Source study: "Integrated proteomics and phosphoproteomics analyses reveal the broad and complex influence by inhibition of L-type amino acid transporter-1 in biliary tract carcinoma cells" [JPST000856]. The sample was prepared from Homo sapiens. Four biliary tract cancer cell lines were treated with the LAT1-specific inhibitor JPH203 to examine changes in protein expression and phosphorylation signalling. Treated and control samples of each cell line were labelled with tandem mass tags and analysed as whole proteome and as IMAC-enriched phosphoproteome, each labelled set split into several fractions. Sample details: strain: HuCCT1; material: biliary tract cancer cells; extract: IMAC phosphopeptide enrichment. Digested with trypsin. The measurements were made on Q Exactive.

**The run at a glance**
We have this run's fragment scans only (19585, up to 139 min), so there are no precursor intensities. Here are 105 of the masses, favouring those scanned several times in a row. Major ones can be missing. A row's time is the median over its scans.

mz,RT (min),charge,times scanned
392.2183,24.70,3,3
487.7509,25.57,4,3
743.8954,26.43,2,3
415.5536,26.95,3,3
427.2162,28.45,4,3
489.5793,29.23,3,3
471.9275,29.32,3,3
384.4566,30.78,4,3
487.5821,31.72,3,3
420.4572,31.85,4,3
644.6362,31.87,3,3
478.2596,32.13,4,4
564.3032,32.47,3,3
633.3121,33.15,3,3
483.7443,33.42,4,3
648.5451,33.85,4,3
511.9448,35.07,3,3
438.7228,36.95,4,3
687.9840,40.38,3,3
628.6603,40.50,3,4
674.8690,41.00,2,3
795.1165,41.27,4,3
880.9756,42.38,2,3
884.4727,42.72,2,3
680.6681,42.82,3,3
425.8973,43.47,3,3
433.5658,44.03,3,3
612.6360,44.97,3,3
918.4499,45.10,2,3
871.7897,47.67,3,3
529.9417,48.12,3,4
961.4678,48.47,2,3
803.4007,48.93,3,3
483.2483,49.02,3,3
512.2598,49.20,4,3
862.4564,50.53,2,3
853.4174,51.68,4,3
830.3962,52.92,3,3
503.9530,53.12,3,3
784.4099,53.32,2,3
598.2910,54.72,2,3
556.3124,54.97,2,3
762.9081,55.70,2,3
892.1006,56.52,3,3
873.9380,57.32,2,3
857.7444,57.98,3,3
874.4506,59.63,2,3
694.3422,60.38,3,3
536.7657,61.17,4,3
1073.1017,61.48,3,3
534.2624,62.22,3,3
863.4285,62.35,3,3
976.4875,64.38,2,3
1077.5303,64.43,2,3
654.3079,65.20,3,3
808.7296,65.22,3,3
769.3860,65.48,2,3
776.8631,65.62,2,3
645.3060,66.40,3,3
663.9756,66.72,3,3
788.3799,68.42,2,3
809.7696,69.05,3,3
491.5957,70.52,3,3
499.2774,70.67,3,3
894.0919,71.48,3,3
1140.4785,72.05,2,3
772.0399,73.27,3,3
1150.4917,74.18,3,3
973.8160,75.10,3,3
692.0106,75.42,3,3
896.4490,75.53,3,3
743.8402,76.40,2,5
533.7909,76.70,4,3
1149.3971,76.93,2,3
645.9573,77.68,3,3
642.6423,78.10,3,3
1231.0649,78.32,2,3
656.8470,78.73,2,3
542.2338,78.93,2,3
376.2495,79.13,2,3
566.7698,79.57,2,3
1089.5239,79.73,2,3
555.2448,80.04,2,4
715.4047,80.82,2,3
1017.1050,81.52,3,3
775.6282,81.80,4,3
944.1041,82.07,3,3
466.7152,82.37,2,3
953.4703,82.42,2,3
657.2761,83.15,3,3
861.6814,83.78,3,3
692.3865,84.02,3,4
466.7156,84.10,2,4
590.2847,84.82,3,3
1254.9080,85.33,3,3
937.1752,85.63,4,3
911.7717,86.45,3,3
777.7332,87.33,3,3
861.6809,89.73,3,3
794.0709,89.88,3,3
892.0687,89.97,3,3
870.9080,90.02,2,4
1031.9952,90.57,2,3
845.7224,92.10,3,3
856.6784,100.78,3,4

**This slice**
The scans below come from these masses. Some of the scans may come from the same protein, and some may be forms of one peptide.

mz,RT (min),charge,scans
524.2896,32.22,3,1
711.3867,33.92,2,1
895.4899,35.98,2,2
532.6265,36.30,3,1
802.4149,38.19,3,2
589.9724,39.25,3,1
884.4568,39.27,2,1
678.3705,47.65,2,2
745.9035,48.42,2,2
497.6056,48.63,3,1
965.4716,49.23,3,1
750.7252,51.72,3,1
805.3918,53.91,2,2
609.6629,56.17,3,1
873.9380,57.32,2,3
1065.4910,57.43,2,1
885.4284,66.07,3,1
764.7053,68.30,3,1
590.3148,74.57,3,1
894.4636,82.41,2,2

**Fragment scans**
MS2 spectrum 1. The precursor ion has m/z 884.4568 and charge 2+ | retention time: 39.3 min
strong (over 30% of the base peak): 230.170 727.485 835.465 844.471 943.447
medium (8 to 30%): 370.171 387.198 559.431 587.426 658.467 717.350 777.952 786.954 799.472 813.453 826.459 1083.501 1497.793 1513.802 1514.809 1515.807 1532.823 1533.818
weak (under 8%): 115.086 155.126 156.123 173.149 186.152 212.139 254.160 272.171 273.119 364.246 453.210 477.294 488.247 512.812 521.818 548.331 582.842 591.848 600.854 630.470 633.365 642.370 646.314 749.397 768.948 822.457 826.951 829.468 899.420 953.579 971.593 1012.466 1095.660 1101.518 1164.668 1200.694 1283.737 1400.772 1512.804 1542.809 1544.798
Fragment assignments:
ion	m/z
y8	943.45
b1	587.43
b2	658.47
y9-H3PO4	1012.47
y10-H3PO4	1083.50
b3-H3PO4	727.49
a1	559.43
a2	630.47
precursor-H3PO4 2+	835.47
intact tag	230.17
Rank 1: [+229.1629]-K[+229.1629]AS[+79.9663]DNEEAPLR
Probability: 0.90
Other possibilities: none found

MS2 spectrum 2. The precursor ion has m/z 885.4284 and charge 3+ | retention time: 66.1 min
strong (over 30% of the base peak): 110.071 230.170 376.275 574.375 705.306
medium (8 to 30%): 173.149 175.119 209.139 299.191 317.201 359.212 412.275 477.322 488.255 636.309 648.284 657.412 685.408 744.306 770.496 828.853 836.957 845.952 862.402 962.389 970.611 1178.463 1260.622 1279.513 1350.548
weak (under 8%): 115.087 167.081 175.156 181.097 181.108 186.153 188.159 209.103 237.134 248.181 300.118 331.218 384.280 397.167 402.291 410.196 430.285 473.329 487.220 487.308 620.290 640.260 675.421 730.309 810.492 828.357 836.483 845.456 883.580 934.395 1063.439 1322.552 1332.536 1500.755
Fragment assignments:
ion	m/z
y1	376.28
y2	477.32
y3	574.38
b1	359.21
b2	488.26
b3	648.28
b4	705.31
b6	962.39
b7	1063.44
b8	1178.46
b9	1279.51
b10	1350.55
b11 2+	744.31
y4-H3PO4	657.41
y5-H3PO4	770.50
y6-H3PO4	883.58
y7-H3PO4	970.61
b10-H2O	1332.54
b13-H2O 2+	828.36
a1	331.22
a3	620.29
a6	934.40
a10	1322.55
int. AH-CO	181.11
int. AH	209.10
int. HV-CO	209.14
int. HV	237.13
imm H	110.07
intact tag	230.17
b13-H2O 2+ isotope	828.85
Rank 1: [+229.1629]-EEC[+57.0215]GPC[+57.0215]TDTAHVSLIT[+79.9663]PTK[+229.1629]
Probability: 0.85
Other possibilities: [+229.1629]-EEC[+57.0215]GPC[+57.0215]TDTAHVS[+79.9663]LITPTK[+229.1629] (0.10)

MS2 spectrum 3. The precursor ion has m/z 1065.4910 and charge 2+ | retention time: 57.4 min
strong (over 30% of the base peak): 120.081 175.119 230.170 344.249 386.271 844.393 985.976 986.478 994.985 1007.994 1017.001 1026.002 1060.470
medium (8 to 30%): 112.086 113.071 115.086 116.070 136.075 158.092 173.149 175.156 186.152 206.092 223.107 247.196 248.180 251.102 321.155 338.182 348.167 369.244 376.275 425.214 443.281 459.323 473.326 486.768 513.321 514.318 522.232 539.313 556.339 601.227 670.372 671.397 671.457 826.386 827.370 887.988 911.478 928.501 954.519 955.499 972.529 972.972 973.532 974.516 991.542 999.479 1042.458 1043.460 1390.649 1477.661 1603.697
Fragment assignments:
ion	m/z
y1	175.12
y2	338.18
y3	425.21
y7	844.39
y9	1060.47
b1	386.27
y1-NH3	158.09
y2-NH3	321.16
y4-NH3	522.23
y7-H2O	826.39
y7-NH3	827.37
y9-H2O	1042.46
b3-H3PO4	556.34
b7-H3PO4	972.53
a2	459.32
imm R-NH3	112.09
imm F	120.08
imm Y	136.08
intact tag	230.17
y9-H2O isotope	1043.46
Rank 1: [+229.1629]-RTS[+79.9663]STLDSEGTFNSYR
Probability: 0.45
Other possibilities: [+229.1629]-RTSS[+79.9663]TLDSEGTFNSYR (0.20); [+229.1629]-RTSST[+79.9663]LDSEGTFNSYR (0.15); [+229.1629]-RT[+79.9663]SSTLDSEGTFNSYR (0.15)

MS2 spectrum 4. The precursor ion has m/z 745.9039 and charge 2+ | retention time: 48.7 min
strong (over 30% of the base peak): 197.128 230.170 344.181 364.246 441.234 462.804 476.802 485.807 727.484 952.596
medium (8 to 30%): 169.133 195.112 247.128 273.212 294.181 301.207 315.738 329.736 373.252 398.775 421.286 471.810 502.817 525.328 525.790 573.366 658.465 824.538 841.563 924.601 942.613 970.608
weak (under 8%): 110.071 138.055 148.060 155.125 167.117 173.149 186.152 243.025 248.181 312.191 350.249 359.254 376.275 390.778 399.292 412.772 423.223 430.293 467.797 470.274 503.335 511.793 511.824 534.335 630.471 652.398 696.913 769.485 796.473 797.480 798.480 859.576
Fragment assignments:
ion	m/z
y1	148.06
y2	247.13
y3	344.18
y4	441.23
b1	301.21
b2	658.47
b5 2+	525.79
y4-H2O	423.22
b3-H3PO4	727.48
b4-H3PO4	824.54
b4-H3PO4 2+	412.77
b5-H3PO4	952.60
b5-H3PO4 2+	476.80
b6-H3PO4 2+	525.33
a1	273.21
a2	630.47
precursor-H3PO4 2+	696.91
int. PP-CO	167.12
int. PV-CO	169.13
int. PP	195.11
int. PV	197.13
int. PPV	294.18
intact tag	230.17
Rank 1: [+229.1629]-AK[+229.1629]S[+79.9663]PQPPVE
Probability: 0.99
Other possibilities: none found

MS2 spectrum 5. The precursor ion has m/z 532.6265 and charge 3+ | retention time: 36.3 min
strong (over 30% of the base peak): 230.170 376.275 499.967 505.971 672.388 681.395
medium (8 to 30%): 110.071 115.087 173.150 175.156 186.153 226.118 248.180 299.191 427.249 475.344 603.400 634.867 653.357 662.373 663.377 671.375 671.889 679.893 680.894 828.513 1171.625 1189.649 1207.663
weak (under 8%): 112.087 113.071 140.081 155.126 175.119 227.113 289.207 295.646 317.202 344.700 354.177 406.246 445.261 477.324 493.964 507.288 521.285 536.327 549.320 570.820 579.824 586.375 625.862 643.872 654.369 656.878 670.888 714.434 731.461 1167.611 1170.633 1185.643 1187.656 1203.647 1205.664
Fragment assignments:
ion	m/z
y1	376.28
y2	475.34
y3	603.40
y4	731.46
y5	828.51
b1	317.20
b2	445.26
y3-NH3	586.38
y4-NH3	714.43
y5-NH3 2+	406.25
b2-H2O	427.25
a1	289.21
precursor-H3PO4 3+	499.97
int. PQQ	354.18
imm R-NH3	112.09
intact tag	230.17
Rank 1: [+229.1629]-SQS[+79.9663]RPQQVK[+229.1629]
Probability: 0.98
Other possibilities: none found

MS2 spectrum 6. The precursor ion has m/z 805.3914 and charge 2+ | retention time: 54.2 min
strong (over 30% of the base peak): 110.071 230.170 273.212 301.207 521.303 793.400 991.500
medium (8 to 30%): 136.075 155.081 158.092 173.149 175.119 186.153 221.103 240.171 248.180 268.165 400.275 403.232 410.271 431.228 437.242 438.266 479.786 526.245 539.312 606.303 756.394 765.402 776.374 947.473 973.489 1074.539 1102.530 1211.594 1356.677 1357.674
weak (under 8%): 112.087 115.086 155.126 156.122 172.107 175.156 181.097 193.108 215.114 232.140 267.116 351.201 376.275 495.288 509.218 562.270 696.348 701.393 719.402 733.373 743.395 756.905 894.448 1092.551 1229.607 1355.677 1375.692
Fragment assignments: no assignments
Rank 1: unassigned

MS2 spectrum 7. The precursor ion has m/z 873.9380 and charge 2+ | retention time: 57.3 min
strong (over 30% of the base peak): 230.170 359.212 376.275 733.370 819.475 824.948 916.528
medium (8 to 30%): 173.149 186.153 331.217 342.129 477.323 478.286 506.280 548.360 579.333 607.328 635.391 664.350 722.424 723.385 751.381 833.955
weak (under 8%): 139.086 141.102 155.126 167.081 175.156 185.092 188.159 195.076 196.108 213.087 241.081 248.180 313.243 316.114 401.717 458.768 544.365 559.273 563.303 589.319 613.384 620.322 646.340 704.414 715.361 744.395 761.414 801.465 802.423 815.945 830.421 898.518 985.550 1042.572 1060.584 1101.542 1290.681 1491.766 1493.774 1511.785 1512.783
Fragment assignments:
ion	m/z
y1	376.28
y2	477.32
y3	548.36
y4	635.39
y5	722.42
y6	819.48
y7	916.53
y7 2+	458.77
b1	359.21
b2	506.28
b3	607.33
b4	664.35
y5-H2O	704.41
y6-H2O	801.47
y7-H2O	898.52
y8-H3PO4	985.55
y9-H3PO4	1042.57
y11-H3PO4	1290.68
b3-H2O	589.32
b4-H2O	646.34
b5-H3PO4	733.37
b6-H3PO4	830.42
b9-H3PO4	1101.54
a1	331.22
a2	478.29
a3	579.33
precursor-H3PO4 2+	824.95
int. PS-H2O	167.08
int. PS	185.09
intact tag	230.17
Rank 1: [+229.1629]-EFTGS[+79.9663]PPSSATK[+229.1629]
Probability: 0.99
Other possibilities: none found

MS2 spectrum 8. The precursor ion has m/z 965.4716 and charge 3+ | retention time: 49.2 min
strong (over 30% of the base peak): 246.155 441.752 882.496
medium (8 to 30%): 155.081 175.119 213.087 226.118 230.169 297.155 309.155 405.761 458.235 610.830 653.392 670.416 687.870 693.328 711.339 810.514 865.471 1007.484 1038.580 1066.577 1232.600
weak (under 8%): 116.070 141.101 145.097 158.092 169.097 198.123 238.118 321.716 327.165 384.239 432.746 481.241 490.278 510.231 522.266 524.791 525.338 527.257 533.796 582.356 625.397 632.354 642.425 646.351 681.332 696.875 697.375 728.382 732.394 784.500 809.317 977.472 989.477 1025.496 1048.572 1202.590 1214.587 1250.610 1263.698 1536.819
Fragment assignments:
ion	m/z
y1	175.12
y2	246.16
y4	458.24
y7	809.32
b5	670.42
b6 2+	384.24
b7	882.50
b7 2+	441.75
b8 2+	490.28
b9	1066.58
b9 2+	533.80
b11 2+	610.83
b12 2+	646.35
b13 2+	696.88
b14 2+	732.39
y1-NH3	158.09
y5-H3PO4	527.26
y7-H3PO4	711.34
y10-H3PO4	1007.48
y13-H3PO4	1232.60
b3-NH3	525.34
b4-NH3	582.36
b5-NH3	653.39
b7-NH3	865.47
b7-H2O 2+	432.75
b9-H2O	1048.57
b9-H2O 2+	524.79
b13-H2O 2+	687.87
a5	642.43
a9	1038.58
int. AP-CO	141.10
int. PG	155.08
int. AP	169.10
int. QP-CO	198.12
int. PD	213.09
int. QP	226.12
int. PAQ	297.16
int. PGAT	327.17
int. PAQPS	481.24
int. PGAPAQ	522.27
intact tag	230.17
b13 2+ isotope	697.38
Rank 1: [+229.1629]-VRGGAPDPSPGATATPGAPAQPSS[+79.9663]PDAR
Probability: 0.95
Other possibilities: none found

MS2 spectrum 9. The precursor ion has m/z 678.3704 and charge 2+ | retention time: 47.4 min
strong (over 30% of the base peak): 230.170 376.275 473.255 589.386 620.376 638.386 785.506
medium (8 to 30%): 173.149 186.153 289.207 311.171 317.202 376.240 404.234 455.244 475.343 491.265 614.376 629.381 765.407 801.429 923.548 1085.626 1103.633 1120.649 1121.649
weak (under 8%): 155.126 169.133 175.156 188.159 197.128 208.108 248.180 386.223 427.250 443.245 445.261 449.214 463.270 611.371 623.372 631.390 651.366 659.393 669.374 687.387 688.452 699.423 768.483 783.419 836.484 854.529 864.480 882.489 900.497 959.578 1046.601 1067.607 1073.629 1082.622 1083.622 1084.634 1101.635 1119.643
Fragment assignments:
ion	m/z
y1	376.28
y2	475.34
y3	589.39
y4	688.45
y5	785.51
b1	317.20
b2	404.23
y5-NH3	768.48
y6-H3PO4	854.53
b2-H2O	386.22
b3-H3PO4	473.26
b6-H3PO4	783.42
b7-H3PO4	882.49
a1	289.21
a2	376.24
precursor-H3PO4 2+	629.38
int. PV-CO	169.13
int. PV	197.13
int. PVN	311.17
intact tag	230.17
Rank 1: [+229.1629]-SSS[+79.9663]PVNVK[+229.1629]
Probability: 0.99
Other possibilities: none found

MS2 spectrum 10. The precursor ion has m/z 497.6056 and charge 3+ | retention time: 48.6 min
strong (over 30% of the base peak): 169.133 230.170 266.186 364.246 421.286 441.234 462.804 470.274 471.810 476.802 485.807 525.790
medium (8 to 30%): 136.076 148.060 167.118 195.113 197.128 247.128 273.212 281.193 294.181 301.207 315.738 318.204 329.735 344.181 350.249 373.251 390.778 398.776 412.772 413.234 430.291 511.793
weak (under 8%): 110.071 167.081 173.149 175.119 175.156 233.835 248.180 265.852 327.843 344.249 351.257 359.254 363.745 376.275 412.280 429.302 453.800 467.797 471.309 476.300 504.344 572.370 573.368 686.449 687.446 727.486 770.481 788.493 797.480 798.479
The same neutral mass as scan 4, in a different charge state and at about the same time. Recurring here: that scan's b1, b5 2+, y1, y2, y3 and y4.
Fragment assignments:
ion	m/z
y1	148.06
y2	247.13
y3	344.18
y4	441.23
b1	301.21
b2 2+	329.74
b3 2+	413.23
b5 2+	525.79
b3-H3PO4	727.49
b3-H3PO4 2+	364.25
b4-H3PO4 2+	412.77
b5-H3PO4 2+	476.80
a1	273.21
int. PPV	294.18
intact tag	230.17
Rank 1: [+229.1629]-AK[+229.1629]S[+79.9663]PQPPVE
Probability: 0.99
Other possibilities: none found

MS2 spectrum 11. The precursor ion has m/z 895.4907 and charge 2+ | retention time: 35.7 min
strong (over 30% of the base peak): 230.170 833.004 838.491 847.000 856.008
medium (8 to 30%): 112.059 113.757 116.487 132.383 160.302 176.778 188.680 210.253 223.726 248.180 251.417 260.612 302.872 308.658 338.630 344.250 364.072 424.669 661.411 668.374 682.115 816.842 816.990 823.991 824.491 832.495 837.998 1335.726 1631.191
Fragment assignments: no assignments
Rank 1: unassigned

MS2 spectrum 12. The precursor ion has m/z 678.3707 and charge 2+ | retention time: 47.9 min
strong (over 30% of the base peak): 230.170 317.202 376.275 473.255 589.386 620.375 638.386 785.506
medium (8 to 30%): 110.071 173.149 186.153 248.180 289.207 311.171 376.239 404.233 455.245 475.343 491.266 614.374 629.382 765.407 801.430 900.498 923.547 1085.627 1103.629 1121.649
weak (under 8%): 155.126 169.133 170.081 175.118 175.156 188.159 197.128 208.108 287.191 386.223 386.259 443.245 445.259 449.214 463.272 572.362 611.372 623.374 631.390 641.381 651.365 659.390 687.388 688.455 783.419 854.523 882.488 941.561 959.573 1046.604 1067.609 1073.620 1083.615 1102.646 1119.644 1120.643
The same precursor as scan 9. Recurring here: scan 9's b1, b2, y1, y2, y3, y4 and y5.
Fragment assignments:
ion	m/z
y1	376.28
y2	475.34
y3	589.39
y4	688.46
y5	785.51
b1	317.20
b2	404.23
y3-NH3	572.36
y6-H3PO4	854.52
y7-H3PO4	941.56
b2-H2O	386.22
b3-H3PO4	473.26
b6-H3PO4	783.42
b7-H3PO4	882.49
a1	289.21
a2	376.24
precursor-H3PO4 2+	629.38
int. PVN	311.17
intact tag	230.17
Rank 1: [+229.1629]-SSS[+79.9663]PVNVK[+229.1629]
Probability: 0.99
Other possibilities: none found

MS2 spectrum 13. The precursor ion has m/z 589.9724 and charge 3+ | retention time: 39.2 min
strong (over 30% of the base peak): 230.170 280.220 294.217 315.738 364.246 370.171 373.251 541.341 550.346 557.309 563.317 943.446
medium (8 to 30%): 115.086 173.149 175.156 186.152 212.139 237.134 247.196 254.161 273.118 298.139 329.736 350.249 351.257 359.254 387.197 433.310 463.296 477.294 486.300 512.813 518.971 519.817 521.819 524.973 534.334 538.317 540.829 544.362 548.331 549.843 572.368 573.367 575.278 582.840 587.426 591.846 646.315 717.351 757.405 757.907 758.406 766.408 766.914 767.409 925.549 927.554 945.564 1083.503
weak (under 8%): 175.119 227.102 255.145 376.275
Fragment assignments:
ion	m/z
y1	175.12
y8	943.45
b1	587.43
b1 2+	294.22
b2 2+	329.74
y10-H3PO4	1083.50
b3-H3PO4 2+	364.25
precursor-H3PO4 3+	557.31
intact tag	230.17
Rank 1: [+229.1629]-K[+229.1629]AS[+79.9663]DNEEAPLR
Probability: 0.90
Other possibilities: none found

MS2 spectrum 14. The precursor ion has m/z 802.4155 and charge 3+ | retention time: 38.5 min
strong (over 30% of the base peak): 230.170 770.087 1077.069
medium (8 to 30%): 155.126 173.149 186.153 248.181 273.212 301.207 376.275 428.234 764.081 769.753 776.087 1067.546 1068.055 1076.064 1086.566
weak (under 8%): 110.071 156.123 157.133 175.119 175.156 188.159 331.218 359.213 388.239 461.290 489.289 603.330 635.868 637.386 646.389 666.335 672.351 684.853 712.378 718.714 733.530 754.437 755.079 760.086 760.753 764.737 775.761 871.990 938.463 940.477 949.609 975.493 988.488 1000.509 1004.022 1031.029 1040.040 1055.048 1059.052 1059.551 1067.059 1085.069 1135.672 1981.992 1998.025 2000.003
Fragment assignments:
ion	m/z
y1	376.28
y2	733.53
y4	949.61
y6	1135.67
y7 2+	646.39
b1	301.21
b2	388.24
b3	489.29
b4	603.33
y7-H2O 2+	637.39
y14-H3PO4 2+	1004.02
b5-H3PO4	672.35
a1	273.21
a3	461.29
precursor-H3PO4 3+	769.75
intact tag	230.17
Rank 1: [+229.1629]-ASTNS[+79.9663]ETNRGESEK[+229.1629]K[+229.1629]
Probability: 0.80
Other possibilities: [+229.1629]-ASTNSET[+79.9663]NRGESEK[+229.1629]K[+229.1629] (0.20)

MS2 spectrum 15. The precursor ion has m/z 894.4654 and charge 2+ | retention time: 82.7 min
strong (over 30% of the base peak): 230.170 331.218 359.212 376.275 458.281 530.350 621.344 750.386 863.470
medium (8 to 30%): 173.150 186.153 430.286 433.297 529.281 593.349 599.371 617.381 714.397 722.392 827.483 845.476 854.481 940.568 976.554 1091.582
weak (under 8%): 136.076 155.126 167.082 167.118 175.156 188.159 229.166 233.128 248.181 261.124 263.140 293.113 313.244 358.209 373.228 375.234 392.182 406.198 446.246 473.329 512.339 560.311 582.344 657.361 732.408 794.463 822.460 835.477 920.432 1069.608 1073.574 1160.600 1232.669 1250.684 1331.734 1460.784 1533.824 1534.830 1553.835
Fragment assignments:
ion	m/z
y1	376.28
y2	433.30
y3	530.35
b1	359.21
b2	458.28
b3	621.34
b4	750.39
b5	863.47
b6	976.55
b7	1091.58
y3-H2O	512.34
y4-H3PO4	599.37
y5-H3PO4	714.40
y6-H3PO4	827.48
y7-H3PO4	940.57
y8-H3PO4	1069.61
y9-H3PO4	1232.67
y10-H3PO4	1331.73
b7-H2O	1073.57
b8-H3PO4	1160.60
a1	331.22
a2	430.29
a3	593.35
a4	722.39
a5	835.48
precursor-H3PO4 2+	845.48
int. VY	263.14
int. YE	293.11
int. VYE	392.18
int. YEL	406.20
imm Y	136.08
intact tag	230.17
Rank 1: [+229.1629]-EVYELLDS[+79.9663]PGK[+229.1629]
Probability: 0.99
Other possibilities: none found

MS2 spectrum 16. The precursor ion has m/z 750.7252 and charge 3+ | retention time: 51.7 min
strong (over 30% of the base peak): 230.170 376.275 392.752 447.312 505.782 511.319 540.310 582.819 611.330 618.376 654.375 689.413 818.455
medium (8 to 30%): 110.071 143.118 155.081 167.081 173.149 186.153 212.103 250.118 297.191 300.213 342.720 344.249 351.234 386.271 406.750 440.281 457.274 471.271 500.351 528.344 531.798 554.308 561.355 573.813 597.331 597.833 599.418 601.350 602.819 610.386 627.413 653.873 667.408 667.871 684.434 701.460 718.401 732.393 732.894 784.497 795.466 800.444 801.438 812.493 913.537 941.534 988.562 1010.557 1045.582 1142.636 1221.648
Fragment assignments:
ion	m/z
y1	376.28
y2	447.31
y3	561.36
y4	618.38
y5	689.41
y6	818.46
y8	988.56
y9	1045.58
y10	1142.64
b1	386.27
b3	528.34
b4	627.41
b5	684.43
b5 2+	342.72
b6	812.49
b6 2+	406.75
b7	941.53
b7 2+	471.27
y4-NH3	601.35
y6-H2O	800.44
y7-H2O	913.54
b2-NH3	440.28
b3-NH3	511.32
b4-NH3	610.39
b5-NH3	667.41
b6-NH3	795.47
b8-H3PO4	1010.56
b8-H3PO4 2+	505.78
b9-H3PO4 2+	554.31
b10-H3PO4 2+	582.82
b11-H3PO4	1221.65
b11-H3PO4 2+	611.33
b12-H3PO4 2+	667.87
b13-H3PO4 2+	732.39
a3	500.35
a4	599.42
a6	784.50
int. PG	155.08
int. PGG	212.10
intact tag	230.17
b13-H3PO4 2+ isotope	732.89
Rank 1: [+229.1629]-RAAVGQES[+79.9663]PGGLEAGNAK[+229.1629]
Probability: 0.99
Other possibilities: none found

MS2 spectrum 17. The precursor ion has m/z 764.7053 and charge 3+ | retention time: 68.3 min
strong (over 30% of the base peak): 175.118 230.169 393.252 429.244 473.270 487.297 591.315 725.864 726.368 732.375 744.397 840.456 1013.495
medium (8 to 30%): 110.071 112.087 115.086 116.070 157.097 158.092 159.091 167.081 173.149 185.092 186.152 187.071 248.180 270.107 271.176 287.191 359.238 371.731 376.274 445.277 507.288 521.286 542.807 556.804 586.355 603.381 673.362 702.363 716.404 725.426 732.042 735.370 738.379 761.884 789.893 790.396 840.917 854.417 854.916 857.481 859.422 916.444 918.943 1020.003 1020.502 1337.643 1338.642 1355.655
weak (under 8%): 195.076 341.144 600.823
Fragment assignments:
ion	m/z
y1	175.12
y3	359.24
y4	487.30
y6	673.36
y7	744.40
y8	859.42
y9	916.44
y10	1013.50
b1	287.19
b2	473.27
b3	586.36
b4 2+	371.73
b5	857.48
b5 2+	429.24
b7 2+	521.29
b8 2+	556.80
y1-NH3	158.09
y2-NH3	271.18
y14-H3PO4	1337.64
b4-NH3	725.43
b5-NH3	840.46
b9-H3PO4 2+	591.32
b12-H3PO4 2+	725.86
b14-H3PO4 2+	789.89
b15-H3PO4 2+	854.42
a2	445.28
precursor-H3PO4 3+	732.04
int. PS-CO	157.10
int. PS-H2O	167.08
int. PS	185.09
int. DA	187.07
int. PGD	270.11
int. PGDA	341.14
imm R-NH3	112.09
imm W	159.09
intact tag	230.17
b12-H3PO4 2+ isotope	726.37
b14-H3PO4 2+ isotope	790.40
b15-H3PO4 2+ isotope	854.92
y14-H3PO4 isotope	1338.64
Rank 1: [+229.1629]-GWLRDPSAS[+79.9663]PGDAGEQAIR
Probability: 0.99
Other possibilities: none found

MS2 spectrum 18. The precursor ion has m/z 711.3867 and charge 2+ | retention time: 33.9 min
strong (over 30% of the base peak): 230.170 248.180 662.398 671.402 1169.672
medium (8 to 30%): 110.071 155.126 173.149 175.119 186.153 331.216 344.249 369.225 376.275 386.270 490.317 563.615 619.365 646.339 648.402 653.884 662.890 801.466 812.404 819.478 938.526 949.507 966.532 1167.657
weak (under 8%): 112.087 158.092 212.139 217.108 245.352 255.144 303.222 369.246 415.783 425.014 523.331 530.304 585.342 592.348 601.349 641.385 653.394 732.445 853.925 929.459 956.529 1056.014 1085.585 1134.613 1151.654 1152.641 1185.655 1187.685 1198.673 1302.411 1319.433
Fragment assignments:
ion	m/z
y1	376.28
y2	490.32
y3	619.37
y4	732.45
b1	386.27
b2	523.33
y3-H2O	601.35
y5-H3PO4	801.47
y6-H3PO4	938.53
b3-H3PO4	592.35
precursor-H3PO4 2+	662.40
imm H	110.07
imm R-NH3	112.09
intact tag	230.17
Rank 1: [+229.1629]-RHS[+79.9663]LENK[+229.1629]
Probability: 0.99
Other possibilities: none found

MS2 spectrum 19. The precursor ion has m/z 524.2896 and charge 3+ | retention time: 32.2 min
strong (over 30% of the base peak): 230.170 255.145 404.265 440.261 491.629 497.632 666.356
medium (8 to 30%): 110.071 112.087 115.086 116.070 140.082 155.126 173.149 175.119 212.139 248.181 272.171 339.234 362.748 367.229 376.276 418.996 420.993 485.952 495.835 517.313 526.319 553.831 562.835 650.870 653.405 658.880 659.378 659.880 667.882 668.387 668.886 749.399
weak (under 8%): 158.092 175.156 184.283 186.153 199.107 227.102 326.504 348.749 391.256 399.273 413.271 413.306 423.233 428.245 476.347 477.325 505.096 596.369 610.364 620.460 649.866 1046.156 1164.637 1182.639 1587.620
Fragment assignments:
ion	m/z
y1	175.12
y2	272.17
y4	440.26
y6	666.36
b1	367.23
b2 2+	362.75
y1-NH3	158.09
y2-NH3	255.15
y4-NH3	423.23
y7-H3PO4	749.40
y8-H3PO4 2+	553.83
b3-H3PO4 2+	404.27
b5-H3PO4 2+	517.31
a1	339.23
precursor-H3PO4 3+	491.63
int. PE-CO	199.11
int. PE	227.10
imm H	110.07
imm R-NH3	112.09
intact tag	230.17
Rank 1: [+229.1629]-HK[+229.1629]T[+79.9663]PEPAPR
Probability: 0.99
Other possibilities: none found

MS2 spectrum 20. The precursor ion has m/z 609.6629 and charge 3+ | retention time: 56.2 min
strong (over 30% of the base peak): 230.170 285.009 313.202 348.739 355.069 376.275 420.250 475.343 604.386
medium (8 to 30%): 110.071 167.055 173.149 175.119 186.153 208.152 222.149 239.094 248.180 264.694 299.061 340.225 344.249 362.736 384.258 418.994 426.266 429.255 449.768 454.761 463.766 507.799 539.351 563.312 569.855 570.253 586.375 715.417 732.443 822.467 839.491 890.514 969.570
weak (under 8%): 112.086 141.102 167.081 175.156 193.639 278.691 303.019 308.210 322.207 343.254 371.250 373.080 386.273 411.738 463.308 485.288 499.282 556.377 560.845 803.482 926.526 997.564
Fragment assignments:
ion	m/z
y1	376.28
y2	475.34
y3	604.39
y4	732.44
y5	803.48
y6	890.51
b1	386.27
b1 2+	193.64
b2 2+	222.15
b3	556.38
b3 2+	278.69
y3-H2O	586.38
y4-NH3	715.42
b2-NH3	426.27
b3-NH3	539.35
b4-H3PO4 2+	313.20
b5-H3PO4 2+	362.74
b6-H3PO4	839.49
b6-H3PO4 2+	420.25
b7-H3PO4	926.53
b7-H3PO4 2+	463.77
b8-H3PO4	997.56
b8-H3PO4 2+	499.28
b9-H3PO4 2+	563.31
imm R-NH3	112.09
intact tag	230.17
Rank 1: [+229.1629]-RGLS[+79.9663]VDSAQEVK[+229.1629]
Probability: 0.99
Other possibilities: none found

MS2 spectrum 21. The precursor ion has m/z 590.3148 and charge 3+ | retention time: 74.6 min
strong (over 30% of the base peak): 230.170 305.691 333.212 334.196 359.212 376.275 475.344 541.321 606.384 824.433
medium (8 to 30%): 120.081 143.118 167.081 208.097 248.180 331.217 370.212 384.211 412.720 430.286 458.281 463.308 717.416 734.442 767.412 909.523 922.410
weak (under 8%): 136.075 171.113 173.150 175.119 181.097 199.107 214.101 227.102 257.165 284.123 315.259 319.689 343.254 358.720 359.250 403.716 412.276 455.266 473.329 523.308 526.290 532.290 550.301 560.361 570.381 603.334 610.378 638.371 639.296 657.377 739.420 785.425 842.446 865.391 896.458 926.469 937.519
Fragment assignments:
ion	m/z
y1	376.28
y2	475.34
y3	606.38
y4	734.44
b1	359.21
b2	458.28
b3	639.30
b5	865.39
b6	922.41
y1-NH3	359.25
y4-NH3	717.42
b3-H3PO4	541.32
b4-H3PO4	638.37
b5-H3PO4	767.41
b6-H3PO4	824.43
b7-H3PO4	937.52
a1	331.22
a2	430.29
int. GL-CO	143.12
int. GL	171.11
int. PE-CO	199.11
int. PE	227.10
int. PEG	284.12
intact tag	230.17
Rank 1: [+229.1629]-EVT[+79.9663]PEGLQMVK[+229.1629]
Probability: 0.99
Other possibilities: none found

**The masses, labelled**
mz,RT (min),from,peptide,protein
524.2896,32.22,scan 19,[+229.1629]-HK[+229.1629]T[+79.9663]PEPAPR,SEPTIN9
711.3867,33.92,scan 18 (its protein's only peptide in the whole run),[+229.1629]-RHS[+79.9663]LENK[+229.1629],CIT (rests on one peptide)
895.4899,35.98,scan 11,unlabelled,-
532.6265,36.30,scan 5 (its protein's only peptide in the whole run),[+229.1629]-SQS[+79.9663]RPQQVK[+229.1629],PRICKLE1 (rests on one peptide)
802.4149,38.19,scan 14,[+229.1629]-ASTNS[+79.9663]ETNRGESEK[+229.1629]K[+229.1629] (site uncertain),MBP
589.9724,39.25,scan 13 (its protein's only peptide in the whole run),[+229.1629]-K[+229.1629]AS[+79.9663]DNEEAPLR,SLC4A9 (rests on one peptide)
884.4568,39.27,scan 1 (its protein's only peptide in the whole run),[+229.1629]-K[+229.1629]AS[+79.9663]DNEEAPLR,SLC4A9 (rests on one peptide)
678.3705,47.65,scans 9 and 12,[+229.1629]-SSS[+79.9663]PVNVK[+229.1629],HNRNPU
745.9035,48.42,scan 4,[+229.1629]-AK[+229.1629]S[+79.9663]PQPPVE,HNRNPU
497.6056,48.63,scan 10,[+229.1629]-AK[+229.1629]S[+79.9663]PQPPVE,HNRNPU
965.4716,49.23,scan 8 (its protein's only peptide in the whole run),[+229.1629]-VRGGAPDPSPGATATPGAPAQPSS[+79.9663]PDAR,ZBTB7A (rests on one peptide)
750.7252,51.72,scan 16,[+229.1629]-RAAVGQES[+79.9663]PGGLEAGNAK[+229.1629],PDS5A
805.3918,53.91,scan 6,unlabelled,-
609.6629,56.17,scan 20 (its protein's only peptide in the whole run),[+229.1629]-RGLS[+79.9663]VDSAQEVK[+229.1629],TRRAP (rests on one peptide)
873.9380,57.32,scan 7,[+229.1629]-EFTGS[+79.9663]PPSSATK[+229.1629],TBC1D5
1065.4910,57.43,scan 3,[+229.1629]-RTS[+79.9663]STLDSEGTFNSYR (site uncertain),TBC1D5
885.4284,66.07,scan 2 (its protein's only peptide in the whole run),[+229.1629]-EEC[+57.0215]GPC[+57.0215]TDTAHVSLIT[+79.9663]PTK[+229.1629] (site uncertain),ZFAND3 (rests on one peptide)
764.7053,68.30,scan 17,[+229.1629]-GWLRDPSAS[+79.9663]PGDAGEQAIR,VCL
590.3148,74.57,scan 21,[+229.1629]-EVT[+79.9663]PEGLQMVK[+229.1629],PAICS
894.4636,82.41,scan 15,[+229.1629]-EVYELLDS[+79.9663]PGK[+229.1629],PAICS

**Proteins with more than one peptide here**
- Scans 3 and 7: 2 peptides of TBC1 domain family member 5 (TBC1D5, Q92609). These scans cover residues 41-56 and 550-561 of its 795 residues.
- Scans 4, 9, 10 and 12: 2 peptides of Heterogeneous nuclear ribonucleoprotein U (HNRNPU, Q00839). These scans cover residues 2-9 and 269-277 of its 825 residues.
- Scans 15 and 21: 2 peptides of Bifunctional phosphoribosylaminoimidazole carboxylase/phosphoribosylaminoimidazole succinocarboxamide synthetase (PAICS, P22234). These scans cover residues 20-30 and 236-246 of its 425 residues.